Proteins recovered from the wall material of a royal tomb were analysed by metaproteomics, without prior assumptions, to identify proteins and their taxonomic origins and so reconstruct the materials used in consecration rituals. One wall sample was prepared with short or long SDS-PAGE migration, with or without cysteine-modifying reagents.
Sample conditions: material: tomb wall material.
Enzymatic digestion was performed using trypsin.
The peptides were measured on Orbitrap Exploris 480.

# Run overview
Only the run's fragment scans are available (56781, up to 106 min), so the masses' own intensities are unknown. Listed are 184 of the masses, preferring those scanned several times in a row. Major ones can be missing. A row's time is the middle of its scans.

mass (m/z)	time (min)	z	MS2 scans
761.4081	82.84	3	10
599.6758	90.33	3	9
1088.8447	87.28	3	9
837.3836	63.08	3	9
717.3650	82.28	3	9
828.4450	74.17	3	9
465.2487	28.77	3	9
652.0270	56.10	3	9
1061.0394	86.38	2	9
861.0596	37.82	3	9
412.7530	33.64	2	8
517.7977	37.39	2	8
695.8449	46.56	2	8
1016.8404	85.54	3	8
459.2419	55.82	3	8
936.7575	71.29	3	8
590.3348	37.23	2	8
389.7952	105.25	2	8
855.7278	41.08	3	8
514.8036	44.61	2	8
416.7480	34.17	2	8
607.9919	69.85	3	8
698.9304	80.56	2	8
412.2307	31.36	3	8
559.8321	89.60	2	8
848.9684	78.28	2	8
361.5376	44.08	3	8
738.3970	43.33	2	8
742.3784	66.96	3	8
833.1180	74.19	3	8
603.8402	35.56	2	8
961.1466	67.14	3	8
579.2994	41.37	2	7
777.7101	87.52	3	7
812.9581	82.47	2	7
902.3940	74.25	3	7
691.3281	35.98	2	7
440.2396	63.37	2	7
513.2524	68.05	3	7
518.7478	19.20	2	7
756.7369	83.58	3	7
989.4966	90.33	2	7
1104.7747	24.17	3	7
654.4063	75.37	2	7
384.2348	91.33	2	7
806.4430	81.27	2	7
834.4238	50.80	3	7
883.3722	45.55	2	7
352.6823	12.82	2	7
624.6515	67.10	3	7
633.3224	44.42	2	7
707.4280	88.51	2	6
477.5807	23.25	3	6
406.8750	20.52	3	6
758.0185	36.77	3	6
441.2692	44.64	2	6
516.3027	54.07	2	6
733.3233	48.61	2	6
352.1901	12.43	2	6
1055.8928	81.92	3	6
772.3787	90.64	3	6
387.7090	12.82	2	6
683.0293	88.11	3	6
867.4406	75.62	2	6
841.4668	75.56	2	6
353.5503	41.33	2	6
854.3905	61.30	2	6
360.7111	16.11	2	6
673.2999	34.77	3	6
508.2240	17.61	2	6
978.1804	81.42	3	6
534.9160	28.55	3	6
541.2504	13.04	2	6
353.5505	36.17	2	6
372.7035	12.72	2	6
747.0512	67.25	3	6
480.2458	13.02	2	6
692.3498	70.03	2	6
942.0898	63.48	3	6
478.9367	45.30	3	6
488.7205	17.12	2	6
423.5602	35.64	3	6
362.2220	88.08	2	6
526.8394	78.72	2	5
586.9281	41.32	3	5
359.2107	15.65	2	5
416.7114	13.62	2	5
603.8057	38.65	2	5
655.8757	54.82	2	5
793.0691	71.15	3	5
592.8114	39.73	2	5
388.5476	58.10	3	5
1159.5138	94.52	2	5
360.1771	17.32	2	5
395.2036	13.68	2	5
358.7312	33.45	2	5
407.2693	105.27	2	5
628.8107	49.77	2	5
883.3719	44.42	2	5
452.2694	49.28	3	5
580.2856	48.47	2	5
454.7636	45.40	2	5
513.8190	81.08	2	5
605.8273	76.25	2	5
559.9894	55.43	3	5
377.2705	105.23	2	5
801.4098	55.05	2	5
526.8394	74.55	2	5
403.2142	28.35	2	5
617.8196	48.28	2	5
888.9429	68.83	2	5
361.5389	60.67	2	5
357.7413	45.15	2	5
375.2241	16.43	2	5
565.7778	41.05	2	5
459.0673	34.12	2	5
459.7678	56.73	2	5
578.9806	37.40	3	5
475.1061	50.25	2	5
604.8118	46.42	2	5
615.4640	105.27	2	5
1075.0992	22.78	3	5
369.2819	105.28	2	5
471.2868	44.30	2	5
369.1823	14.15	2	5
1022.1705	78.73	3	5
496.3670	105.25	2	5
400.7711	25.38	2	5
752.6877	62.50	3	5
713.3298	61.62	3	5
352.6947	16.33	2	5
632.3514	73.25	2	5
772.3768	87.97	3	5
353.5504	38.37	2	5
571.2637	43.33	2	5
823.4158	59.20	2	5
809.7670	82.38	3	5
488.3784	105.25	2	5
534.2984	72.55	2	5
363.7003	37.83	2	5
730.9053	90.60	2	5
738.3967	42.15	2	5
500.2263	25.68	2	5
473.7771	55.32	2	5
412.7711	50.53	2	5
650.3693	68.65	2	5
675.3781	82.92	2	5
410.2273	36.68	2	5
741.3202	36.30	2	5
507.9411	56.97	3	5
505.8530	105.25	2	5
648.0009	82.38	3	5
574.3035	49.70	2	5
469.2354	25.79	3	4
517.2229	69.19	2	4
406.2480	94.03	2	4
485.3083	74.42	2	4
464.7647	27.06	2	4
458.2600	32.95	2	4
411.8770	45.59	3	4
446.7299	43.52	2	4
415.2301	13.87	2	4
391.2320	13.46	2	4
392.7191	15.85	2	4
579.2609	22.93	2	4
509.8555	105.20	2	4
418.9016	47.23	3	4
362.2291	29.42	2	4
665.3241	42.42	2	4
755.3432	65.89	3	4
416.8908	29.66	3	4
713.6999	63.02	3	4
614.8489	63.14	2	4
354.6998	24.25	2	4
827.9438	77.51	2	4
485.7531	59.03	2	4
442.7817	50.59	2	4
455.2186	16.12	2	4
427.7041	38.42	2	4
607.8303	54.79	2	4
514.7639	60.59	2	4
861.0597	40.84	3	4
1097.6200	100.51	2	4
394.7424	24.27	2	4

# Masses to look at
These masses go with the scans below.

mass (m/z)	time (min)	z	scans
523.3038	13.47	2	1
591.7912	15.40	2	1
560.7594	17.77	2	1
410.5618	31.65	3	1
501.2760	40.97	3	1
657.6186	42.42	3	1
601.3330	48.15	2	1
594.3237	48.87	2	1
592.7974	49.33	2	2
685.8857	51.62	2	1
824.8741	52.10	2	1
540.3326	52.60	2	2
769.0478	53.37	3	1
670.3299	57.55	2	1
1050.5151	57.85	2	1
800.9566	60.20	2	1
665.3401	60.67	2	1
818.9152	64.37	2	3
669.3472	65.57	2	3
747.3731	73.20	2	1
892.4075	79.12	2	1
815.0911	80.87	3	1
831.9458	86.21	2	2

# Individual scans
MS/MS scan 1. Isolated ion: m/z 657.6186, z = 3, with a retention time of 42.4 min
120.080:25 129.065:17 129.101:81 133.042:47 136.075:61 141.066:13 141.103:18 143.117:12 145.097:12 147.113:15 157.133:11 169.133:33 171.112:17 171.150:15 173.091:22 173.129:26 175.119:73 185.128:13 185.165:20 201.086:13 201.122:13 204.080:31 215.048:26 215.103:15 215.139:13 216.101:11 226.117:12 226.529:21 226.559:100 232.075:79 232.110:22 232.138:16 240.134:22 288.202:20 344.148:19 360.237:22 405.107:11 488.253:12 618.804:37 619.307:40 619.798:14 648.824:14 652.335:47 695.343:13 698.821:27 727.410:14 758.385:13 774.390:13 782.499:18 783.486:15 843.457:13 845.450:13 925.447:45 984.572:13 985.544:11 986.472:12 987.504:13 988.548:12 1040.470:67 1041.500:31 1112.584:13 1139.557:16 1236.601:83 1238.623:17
Assigned peaks: 133.042: immonium C(cam), 136.075: immonium Y, 175.119: y1, 204.080: a2, 232.075: b2, 360.237: y3, 405.107: int DEC[Carbamidomethyl], 618.804: y10 2+, 619.307: y10 2+ isotope, 652.335: y5, 698.821: y11 2+, 925.447: y7, 1040.470: y8, 1139.557: y9, 1236.601: y10
Peptide: AC[Carbamidomethyl]VDEC[Carbamidomethyl]PVDC[Carbamidomethyl]IYEGKR
Est. probability: 99%

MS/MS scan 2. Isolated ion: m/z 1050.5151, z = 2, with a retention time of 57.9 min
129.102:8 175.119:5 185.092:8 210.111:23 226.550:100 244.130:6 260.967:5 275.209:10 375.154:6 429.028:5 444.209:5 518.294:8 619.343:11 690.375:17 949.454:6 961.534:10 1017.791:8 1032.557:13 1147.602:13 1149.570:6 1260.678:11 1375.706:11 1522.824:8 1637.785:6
Assigned peaks: 129.102: y1-H2O, 185.092: b2-H2O, 275.209: y2, 375.154: int TGTD, 444.209: b5-H2O, 518.294: y5, 619.343: y6, 690.375: y7, 961.534: y10, 1032.557: y11, 1147.602: y12, 1260.678: y13, 1375.706: y14, 1637.785: y16
Peptide: TTTGTDFDLDASAIATGADKK selected as M+1
Est. probability: 99%

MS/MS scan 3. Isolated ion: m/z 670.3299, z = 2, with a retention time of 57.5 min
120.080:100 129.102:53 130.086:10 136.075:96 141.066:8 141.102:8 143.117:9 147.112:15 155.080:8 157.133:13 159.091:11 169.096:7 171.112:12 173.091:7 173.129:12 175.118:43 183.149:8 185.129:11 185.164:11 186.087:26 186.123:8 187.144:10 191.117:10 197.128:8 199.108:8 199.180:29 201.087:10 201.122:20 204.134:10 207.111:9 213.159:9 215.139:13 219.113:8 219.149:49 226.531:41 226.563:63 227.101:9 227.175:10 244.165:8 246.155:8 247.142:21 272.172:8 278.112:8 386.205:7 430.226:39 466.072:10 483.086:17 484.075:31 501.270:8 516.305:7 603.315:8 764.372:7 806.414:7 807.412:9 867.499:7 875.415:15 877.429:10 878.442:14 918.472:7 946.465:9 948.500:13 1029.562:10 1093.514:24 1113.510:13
Assigned peaks: 120.080: immonium F, 129.102: y1-H2O, 130.086: y1-NH3, 147.112: y1, 201.122: y2-NH3, 219.149: a2, 247.142: b2, 516.305: y5, 875.415: y8, 946.465: y9, 1093.514: y10
Peptide: FVFAEDDGQLAK
Est. probability: 80%
Other possibilities: none of these, 20%

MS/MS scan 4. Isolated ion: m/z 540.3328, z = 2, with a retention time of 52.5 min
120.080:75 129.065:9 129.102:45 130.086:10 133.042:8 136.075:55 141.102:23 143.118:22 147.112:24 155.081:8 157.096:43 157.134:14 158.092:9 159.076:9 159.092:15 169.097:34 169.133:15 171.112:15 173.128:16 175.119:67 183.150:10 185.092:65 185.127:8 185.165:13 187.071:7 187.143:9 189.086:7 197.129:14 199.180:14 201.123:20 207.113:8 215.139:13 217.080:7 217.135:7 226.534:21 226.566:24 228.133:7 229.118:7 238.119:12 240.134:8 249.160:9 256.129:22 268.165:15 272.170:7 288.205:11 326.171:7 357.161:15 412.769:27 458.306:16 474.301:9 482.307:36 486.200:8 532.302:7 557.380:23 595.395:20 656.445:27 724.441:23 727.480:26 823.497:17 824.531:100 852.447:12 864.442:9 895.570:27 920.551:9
Assigned peaks: 157.096: a2, 158.092: y1-NH3, 175.119: y1, 185.092: b2, 228.133: a3, 238.119: b3-H2O, 240.134: int APA, 256.129: b3, 268.165: int PAV, 288.205: y2, 412.769: y8 2+, 458.306: y4, 557.380: y5, 656.445: y6, 727.480: y7, 824.531: y8, 895.570: y9
Peptide: SPAPAVVVALR
Est. probability: 99%
Looks chimeric with: C[Carbamidomethyl]PVEIPPIR/2 at m/z 540.80, with 357.161: b3, 482.307: y4, 486.200: b4, 595.395: y5, 823.497: y7, 920.551: y8

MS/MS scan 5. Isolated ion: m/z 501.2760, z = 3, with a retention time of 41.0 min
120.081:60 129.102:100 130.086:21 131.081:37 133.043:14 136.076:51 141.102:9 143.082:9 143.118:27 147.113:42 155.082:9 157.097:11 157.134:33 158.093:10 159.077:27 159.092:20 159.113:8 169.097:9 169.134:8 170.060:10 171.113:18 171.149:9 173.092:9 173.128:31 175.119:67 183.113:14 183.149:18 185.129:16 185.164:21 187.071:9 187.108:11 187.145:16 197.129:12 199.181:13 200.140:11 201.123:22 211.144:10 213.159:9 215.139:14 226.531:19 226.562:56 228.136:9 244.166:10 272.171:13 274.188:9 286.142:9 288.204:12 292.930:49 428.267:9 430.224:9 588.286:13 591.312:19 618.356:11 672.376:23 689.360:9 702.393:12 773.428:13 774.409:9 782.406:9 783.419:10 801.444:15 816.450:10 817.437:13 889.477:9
Assigned peaks: 129.102: y1-H2O, 130.086: y1-NH3, 131.081: a2, 133.043: immonium C(cam), 147.113: y1, 159.077: b2, 200.140: y2-H2O, 201.123: y2-NH3, 588.286: b5, 591.312: y6, 672.376: y12 2+, 801.444: y8
Peptide: SAC[Carbamidomethyl]IRIPLTGTNAK
Est. probability: 90%

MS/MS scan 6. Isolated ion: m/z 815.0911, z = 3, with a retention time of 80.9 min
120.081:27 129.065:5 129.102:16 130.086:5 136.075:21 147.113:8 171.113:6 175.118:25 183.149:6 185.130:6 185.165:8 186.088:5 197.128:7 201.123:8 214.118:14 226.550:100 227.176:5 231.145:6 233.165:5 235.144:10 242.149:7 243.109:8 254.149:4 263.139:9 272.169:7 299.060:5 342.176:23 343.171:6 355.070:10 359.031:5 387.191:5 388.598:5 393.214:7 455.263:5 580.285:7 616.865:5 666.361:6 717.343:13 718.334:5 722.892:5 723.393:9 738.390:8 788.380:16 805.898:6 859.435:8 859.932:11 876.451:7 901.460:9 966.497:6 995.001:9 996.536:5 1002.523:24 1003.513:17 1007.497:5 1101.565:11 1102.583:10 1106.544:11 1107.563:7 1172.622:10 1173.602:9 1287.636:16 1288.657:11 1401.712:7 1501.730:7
Assigned peaks: 136.075: immonium Y, 175.118: y1, 214.118: b2, 243.109: int NAG, 342.176: b3, 455.263: b4, 580.285: y5, 717.343: y6, 788.380: y7, 859.435: y16 2+, 859.932: y16 2+ isotope, 901.460: y8, 966.497: y18 2+, 995.001: y19 2+, 1002.523: y9, 1101.565: y10, 1172.622: y11, 1287.636: y12
Peptide: VNQIGTLSETLDAVTLAHNAGYR
Est. probability: 99%

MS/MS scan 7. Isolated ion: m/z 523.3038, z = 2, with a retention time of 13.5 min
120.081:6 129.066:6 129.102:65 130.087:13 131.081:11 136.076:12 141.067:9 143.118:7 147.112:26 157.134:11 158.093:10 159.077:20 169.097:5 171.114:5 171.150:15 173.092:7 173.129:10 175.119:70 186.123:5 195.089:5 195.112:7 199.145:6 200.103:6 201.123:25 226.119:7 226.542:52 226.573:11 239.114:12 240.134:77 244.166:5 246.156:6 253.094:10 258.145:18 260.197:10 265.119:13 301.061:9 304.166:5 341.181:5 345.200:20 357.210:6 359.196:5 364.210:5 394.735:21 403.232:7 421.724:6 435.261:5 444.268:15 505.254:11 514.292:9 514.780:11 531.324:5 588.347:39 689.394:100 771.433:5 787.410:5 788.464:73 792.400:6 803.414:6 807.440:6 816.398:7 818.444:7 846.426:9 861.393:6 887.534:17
Assigned peaks: 131.081: a2, 141.067: b2-H2O, 158.093: y1-NH3, 159.077: b2, 171.150: int VV-CO, 173.129: int TV-CO, 175.119: y1, 186.123: int GK, 199.145: int VV, 201.123: int TV, 240.134: b3-H2O, 258.145: b3, 304.166: y2, 345.200: y6 2+, 357.210: b4, 394.735: y7 2+, 403.232: y3, 435.261: y8-H2O 2+, 444.268: y8 2+, 531.324: y4, 588.347: y5, 689.394: y6, 771.433: y7-NH3, 788.464: y7, 887.534: y8
Peptide: GTVVTGKVER
Est. probability: 99%

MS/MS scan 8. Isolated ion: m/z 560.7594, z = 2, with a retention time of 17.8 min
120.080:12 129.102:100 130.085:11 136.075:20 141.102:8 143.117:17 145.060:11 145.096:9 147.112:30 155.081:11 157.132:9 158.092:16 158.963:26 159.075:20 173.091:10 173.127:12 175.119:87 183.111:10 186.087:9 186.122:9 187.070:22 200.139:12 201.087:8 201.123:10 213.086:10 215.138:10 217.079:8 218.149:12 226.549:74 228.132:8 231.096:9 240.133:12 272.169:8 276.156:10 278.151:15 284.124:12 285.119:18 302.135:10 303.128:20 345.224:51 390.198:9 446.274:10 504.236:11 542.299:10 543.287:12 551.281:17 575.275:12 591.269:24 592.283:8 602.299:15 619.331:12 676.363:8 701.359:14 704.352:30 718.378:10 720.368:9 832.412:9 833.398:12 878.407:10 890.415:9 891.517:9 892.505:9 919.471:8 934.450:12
Assigned peaks: 158.092: y1-NH3, 159.075: a2, 175.119: y1, 187.070: b2, 504.236: y4, 591.269: y5, 704.352: y6, 833.398: y7, 934.450: y8
Peptide: GETELSAEER
Est. probability: 90%

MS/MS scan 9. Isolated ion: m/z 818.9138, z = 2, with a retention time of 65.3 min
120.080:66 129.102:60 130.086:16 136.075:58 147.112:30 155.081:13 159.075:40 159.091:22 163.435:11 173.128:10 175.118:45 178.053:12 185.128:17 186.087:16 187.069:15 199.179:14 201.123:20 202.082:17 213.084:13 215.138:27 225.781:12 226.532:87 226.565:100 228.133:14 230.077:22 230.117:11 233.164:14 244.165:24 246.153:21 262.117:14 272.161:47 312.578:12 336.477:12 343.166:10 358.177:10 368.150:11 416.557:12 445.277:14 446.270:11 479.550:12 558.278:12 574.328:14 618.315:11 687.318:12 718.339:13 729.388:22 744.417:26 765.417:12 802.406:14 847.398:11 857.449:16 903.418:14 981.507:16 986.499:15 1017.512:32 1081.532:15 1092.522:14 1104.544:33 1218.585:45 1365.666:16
Assigned peaks: 120.080: immonium F, 129.102: y1-H2O, 130.086: y1-NH3, 147.112: y1, 159.075: b2, 244.165: a3, 272.161: b3, 574.328: y5, 744.417: y7, 1017.512: y10, 1104.544: y11, 1218.585: y12, 1365.666: y13
Peptide: SALFNSGSEAVE[Methyl]NAVK
Est. probability: 40%
Other possibilities: none of these, 60%

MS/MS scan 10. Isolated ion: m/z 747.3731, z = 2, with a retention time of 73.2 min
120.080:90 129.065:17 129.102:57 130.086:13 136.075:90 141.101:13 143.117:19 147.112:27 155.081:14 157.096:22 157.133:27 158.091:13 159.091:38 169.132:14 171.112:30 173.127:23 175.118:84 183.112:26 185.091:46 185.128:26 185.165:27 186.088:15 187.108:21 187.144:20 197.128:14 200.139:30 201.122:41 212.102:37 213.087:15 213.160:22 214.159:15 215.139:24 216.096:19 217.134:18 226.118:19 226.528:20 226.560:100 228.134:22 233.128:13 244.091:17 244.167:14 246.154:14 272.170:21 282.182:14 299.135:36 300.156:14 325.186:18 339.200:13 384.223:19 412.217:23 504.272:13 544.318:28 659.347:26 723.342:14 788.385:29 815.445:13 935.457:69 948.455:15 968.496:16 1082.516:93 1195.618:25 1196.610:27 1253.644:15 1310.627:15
Assigned peaks: 120.080: immonium F, 157.096: a2, 158.091: y1-NH3, 175.118: y1, 185.091: b2, 299.135: b3, 325.186: int PNI, 384.223: a4, 412.217: b4, 544.318: y5, 659.347: y6, 788.385: y7, 935.457: y8, 1082.516: y9, 1195.618: y10
Peptide: SPNIFFEDVAAQR
Est. probability: 99%

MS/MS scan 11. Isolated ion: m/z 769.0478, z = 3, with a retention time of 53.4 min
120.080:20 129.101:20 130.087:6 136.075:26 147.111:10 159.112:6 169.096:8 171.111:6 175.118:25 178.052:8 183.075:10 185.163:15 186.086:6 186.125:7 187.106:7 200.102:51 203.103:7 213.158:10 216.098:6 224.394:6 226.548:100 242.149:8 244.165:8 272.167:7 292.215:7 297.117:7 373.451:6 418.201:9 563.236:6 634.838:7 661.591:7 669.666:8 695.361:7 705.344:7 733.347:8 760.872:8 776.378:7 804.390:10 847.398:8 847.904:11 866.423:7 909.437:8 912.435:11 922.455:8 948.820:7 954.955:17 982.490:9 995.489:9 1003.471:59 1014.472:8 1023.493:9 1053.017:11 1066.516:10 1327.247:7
Assigned peaks: 120.080: immonium F, 175.118: y1, 183.075: b2-NH3, 200.102: b2, 216.098: int SGA, 418.201: y4, 847.398: y16 2+, 847.904: y16 2+ isotope, 909.437: b11-H2O, 954.955: y19 2+, 1003.471: y20 2+, 1053.017: y21 2+
Peptide: AQVPSGASTGAFEAVELRDGGER selected as M+1
Est. probability: 90%

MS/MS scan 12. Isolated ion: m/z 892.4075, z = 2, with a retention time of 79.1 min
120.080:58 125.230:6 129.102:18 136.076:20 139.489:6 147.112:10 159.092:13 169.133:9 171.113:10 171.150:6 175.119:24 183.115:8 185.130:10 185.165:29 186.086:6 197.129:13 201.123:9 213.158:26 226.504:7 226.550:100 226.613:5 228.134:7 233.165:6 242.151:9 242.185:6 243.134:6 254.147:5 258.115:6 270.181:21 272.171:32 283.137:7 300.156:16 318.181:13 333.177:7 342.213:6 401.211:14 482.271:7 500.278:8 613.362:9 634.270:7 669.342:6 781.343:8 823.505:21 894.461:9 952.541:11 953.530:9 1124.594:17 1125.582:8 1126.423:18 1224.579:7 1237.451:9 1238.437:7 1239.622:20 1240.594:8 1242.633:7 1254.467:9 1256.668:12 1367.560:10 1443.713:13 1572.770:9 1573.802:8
Assigned peaks: 120.080: immonium F, 129.102: a2, 147.112: y1, 242.185: a3, 270.181: b3, 318.181: int GLF, 333.177: y3, 634.270: y6, 781.343: y7, 1126.423: y10, 1237.451: y11-NH3, 1254.467: y11, 1367.560: y12
Peptide: VGLFLQDDDFGEDGEK
Est. probability: 99%

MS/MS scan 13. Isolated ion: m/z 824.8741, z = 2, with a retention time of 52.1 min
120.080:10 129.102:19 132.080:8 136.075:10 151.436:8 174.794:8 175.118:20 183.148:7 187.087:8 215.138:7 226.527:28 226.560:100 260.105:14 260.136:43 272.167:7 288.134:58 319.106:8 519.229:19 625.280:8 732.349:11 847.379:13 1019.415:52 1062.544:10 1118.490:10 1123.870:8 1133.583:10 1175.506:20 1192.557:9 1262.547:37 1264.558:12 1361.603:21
Assigned peaks: none
Peptide: not identified

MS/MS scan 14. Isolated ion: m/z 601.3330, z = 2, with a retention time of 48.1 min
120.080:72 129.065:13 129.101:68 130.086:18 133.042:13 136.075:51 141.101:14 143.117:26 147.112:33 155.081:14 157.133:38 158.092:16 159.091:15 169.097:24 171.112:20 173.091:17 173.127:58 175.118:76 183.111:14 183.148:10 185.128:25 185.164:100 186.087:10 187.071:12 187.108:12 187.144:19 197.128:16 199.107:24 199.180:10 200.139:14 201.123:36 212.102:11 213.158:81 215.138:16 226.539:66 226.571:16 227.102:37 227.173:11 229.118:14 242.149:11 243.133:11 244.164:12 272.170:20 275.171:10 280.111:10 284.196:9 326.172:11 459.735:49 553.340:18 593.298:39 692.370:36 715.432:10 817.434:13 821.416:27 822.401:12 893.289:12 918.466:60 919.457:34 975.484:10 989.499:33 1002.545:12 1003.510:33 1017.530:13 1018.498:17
Assigned peaks: none
Peptide: none found

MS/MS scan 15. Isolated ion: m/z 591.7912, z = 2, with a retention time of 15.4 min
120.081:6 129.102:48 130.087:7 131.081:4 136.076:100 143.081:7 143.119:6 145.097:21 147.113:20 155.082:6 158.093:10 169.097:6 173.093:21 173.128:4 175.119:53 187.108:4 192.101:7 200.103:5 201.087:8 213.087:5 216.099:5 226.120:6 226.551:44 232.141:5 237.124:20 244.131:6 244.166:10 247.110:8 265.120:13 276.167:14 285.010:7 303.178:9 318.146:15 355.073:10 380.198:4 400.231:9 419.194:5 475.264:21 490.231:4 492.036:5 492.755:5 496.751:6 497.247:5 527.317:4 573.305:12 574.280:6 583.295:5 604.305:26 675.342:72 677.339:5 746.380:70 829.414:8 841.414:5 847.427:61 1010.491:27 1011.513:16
Assigned peaks: 136.076: immonium Y, 143.081: int AA, 145.097: a2, 155.082: b2-H2O, 158.093: y1-NH3, 173.093: b2, 175.119: y1, 200.103: int AQ, 201.087: int AE, 226.120: int TAA-H2O, 237.124: int TY-CO, 244.131: int TAA, 247.110: int TY-H2O, 265.120: int TY, 276.167: y2, 318.146: b3-H2O, 419.194: b4-H2O, 475.264: y4, 490.231: b5-H2O, 604.305: y5, 675.342: y6, 746.380: y7, 829.414: y8-H2O, 847.427: y8, 1010.491: y9
Peptide: ATYTAAEAQTR
Est. probability: 99%

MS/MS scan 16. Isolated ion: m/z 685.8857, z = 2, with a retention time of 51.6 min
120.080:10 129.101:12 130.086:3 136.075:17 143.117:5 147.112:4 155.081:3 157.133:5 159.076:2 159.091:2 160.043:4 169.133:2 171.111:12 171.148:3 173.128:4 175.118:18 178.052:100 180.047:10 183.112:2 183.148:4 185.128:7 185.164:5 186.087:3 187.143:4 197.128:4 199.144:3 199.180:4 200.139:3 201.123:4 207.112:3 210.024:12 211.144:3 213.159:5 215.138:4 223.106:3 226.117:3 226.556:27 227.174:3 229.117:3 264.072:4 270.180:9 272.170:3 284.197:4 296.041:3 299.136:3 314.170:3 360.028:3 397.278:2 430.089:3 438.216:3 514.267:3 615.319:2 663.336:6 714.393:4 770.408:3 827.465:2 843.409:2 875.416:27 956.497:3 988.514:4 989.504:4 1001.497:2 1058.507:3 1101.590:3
Assigned peaks: 157.133: a2, 175.118: y1, 185.128: b2, 314.170: b3, 514.267: y5, 615.319: y6, 714.393: y7, 827.465: y8
Peptide: LAEVELVTPQGGR selected as M+2
Est. probability: 75%
Other possibilities: none of these, 25%

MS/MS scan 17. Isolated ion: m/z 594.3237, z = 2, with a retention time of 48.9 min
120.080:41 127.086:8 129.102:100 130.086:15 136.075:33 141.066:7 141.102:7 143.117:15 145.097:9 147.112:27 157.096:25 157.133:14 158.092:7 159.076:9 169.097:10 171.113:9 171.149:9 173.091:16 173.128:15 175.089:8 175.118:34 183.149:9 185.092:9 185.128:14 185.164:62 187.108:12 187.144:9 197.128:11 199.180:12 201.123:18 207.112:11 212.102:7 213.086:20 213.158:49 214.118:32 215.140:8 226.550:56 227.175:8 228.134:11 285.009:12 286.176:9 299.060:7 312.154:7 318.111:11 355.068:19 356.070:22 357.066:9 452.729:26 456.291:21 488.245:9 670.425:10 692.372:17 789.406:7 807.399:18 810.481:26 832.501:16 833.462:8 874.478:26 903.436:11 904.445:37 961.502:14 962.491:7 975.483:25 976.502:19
Assigned peaks: 120.080: immonium F, 129.102: y1-H2O, 130.086: y1-NH3, 147.112: y1, 185.164: a2, 201.123: y2-NH3, 213.158: b2, 214.118: int VGG, 312.154: int PDV, 452.729: y10 2+, 488.245: y11 2+, 692.372: y8, 807.399: y9, 904.445: y10, 975.483: y11
Peptide: VIAPDVGGGFGAK
Est. probability: 90%

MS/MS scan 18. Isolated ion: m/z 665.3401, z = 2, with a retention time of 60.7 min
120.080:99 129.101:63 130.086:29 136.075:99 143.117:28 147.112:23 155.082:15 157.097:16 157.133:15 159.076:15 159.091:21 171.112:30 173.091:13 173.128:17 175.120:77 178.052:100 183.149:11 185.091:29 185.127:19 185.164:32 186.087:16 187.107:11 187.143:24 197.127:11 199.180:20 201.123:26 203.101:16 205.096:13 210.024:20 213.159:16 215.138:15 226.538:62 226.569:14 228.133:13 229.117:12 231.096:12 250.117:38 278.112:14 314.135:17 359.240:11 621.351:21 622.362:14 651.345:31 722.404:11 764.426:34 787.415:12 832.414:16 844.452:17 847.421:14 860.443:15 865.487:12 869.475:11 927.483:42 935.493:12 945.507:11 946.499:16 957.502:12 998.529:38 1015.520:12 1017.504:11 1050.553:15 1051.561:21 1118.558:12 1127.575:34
Assigned peaks: 136.075: immonium Y, 175.120: y1, 185.091: b2-H2O, 203.101: b2, 314.135: b3-H2O, 359.240: y3, 651.345: y5, 764.426: y6, 927.483: y7, 998.529: y8, 1127.575: y9
Peptide: TTEAYIYEAIR
Est. probability: 99%

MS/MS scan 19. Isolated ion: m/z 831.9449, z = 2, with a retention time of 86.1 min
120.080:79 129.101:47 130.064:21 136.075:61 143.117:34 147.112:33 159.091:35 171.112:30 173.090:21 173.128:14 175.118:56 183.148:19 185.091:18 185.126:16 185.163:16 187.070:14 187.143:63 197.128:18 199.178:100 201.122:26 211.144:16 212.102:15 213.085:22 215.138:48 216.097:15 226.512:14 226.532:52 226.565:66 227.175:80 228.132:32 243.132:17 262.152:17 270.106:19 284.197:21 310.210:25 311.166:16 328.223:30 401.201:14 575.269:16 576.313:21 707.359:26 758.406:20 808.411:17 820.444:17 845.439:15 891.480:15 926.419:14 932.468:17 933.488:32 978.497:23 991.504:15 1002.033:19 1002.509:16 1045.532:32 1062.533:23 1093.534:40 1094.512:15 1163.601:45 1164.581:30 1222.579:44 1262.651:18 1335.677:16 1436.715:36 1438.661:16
Assigned peaks: 129.101: y1-H2O, 147.112: y1, 199.178: a2, 227.175: b2, 310.210: b3-H2O, 328.223: b3, 576.313: y5, 707.359: y6, 820.444: y7, 891.480: y8, 978.497: y9, 1093.534: y10, 1222.579: y11, 1335.677: y12, 1436.715: y13
Peptide: IITLEDSALMMQAVK
Est. probability: 99%

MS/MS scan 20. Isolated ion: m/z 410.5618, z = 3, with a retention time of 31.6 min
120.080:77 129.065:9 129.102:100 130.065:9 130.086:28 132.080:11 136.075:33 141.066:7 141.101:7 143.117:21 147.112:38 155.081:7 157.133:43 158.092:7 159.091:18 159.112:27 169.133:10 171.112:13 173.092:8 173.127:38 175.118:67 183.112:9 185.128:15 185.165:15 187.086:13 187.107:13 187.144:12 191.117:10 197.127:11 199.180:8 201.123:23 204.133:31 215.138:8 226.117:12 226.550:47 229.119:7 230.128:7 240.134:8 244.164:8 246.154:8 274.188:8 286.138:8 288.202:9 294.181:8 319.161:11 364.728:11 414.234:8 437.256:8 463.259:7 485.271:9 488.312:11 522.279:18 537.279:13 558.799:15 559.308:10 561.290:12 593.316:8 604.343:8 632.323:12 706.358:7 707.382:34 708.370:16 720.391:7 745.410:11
Assigned peaks: 129.102: y1-H2O, 130.086: y1-NH3, 147.112: y1, 157.133: a2, 185.128: b2, 187.107: y2-NH3, 204.133: y2, 286.138: int LDG, 319.161: y3, 414.234: y4-H2O, 437.256: y8 2+, 485.271: b5, 558.799: y11 2+, 632.323: y6, 745.410: y7
Peptide: LAGDKLEALDGK
Est. probability: 98%

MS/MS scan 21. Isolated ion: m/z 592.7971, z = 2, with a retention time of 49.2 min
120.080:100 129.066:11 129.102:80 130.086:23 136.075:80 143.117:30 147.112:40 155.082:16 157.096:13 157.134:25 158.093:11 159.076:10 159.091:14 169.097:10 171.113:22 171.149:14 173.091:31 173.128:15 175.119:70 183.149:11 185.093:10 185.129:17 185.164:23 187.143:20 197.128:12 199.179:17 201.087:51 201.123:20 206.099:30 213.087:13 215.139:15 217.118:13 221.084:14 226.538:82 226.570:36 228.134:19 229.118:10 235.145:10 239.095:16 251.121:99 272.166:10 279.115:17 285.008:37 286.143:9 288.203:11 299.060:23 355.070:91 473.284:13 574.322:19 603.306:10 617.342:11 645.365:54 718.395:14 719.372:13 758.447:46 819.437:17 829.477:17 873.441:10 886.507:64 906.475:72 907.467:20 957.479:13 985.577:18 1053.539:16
Assigned peaks: 120.080: immonium F, 129.102: y1-H2O, 130.086: y1-NH3, 147.112: y1, 251.121: a2, 279.115: b2, 617.342: y5, 718.395: y6, 819.437: y7, 906.475: y8, 1053.539: y9
Peptide: MFSTTEELVK
Est. probability: 99%

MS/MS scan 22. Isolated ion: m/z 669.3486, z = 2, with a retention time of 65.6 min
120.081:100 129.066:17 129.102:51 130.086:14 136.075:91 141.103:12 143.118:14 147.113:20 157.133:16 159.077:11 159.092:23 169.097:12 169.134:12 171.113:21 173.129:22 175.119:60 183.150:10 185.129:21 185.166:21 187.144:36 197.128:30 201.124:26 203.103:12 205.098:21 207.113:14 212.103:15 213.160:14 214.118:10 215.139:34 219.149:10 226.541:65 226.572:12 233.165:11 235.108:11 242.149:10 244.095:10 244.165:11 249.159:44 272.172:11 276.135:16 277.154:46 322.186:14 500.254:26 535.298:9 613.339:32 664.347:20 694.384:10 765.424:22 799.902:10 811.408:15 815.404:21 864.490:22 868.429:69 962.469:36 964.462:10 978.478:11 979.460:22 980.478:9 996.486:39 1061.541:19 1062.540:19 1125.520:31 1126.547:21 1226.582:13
Assigned peaks: 120.081: immonium F, 136.075: immonium Y, 175.119: y1, 249.159: a2, 277.154: b2, 500.254: y4, 613.339: y5, 815.404: y7, 962.469: y8, 1061.541: y9, 1062.540: y9 isotope
Peptide: YLVFSDIPNNR
Est. probability: 99%

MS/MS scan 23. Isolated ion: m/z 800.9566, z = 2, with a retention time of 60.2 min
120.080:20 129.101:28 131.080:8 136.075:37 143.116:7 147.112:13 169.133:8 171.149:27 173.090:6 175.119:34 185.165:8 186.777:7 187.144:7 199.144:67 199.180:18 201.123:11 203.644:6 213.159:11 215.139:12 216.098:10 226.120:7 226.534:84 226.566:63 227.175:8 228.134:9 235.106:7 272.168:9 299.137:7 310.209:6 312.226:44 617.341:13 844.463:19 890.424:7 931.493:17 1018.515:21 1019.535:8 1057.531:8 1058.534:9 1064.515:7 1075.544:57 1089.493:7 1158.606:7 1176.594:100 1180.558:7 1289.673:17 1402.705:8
Assigned peaks: none
Peptide: no confident match

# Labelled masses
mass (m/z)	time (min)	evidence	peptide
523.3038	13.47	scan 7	GTVVTGKVER
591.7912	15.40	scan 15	ATYTAAEAQTR
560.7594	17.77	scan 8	GETELSAEER
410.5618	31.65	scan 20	LAGDKLEALDGK
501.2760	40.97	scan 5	SAC[Carbamidomethyl]IRIPLTGTNAK
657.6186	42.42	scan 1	AC[Carbamidomethyl]VDEC[Carbamidomethyl]PVDC[Carbamidomethyl]IYEGKR
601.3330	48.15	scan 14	not assigned
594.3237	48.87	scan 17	VIAPDVGGGFGAK
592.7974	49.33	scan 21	MFSTTEELVK
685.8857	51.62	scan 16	LAEVELVTPQGGR selected as M+2 (uncertain)
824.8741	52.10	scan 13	not assigned
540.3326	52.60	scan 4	SPAPAVVVALR
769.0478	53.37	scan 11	AQVPSGASTGAFEAVELRDGGER selected as M+1
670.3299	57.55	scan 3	FVFAEDDGQLAK (uncertain)
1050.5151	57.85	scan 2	TTTGTDFDLDASAIATGADKK selected as M+1
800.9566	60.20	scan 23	not assigned
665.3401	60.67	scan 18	TTEAYIYEAIR
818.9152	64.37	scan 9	SALFNSGSEAVE[Methyl]NAVK (only a guess)
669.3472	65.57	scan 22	YLVFSDIPNNR
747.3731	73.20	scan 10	SPNIFFEDVAAQR
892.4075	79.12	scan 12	VGLFLQDDDFGEDGEK
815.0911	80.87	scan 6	VNQIGTLSETLDAVTLAHNAGYR
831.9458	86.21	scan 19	IITLEDSALMMQAVK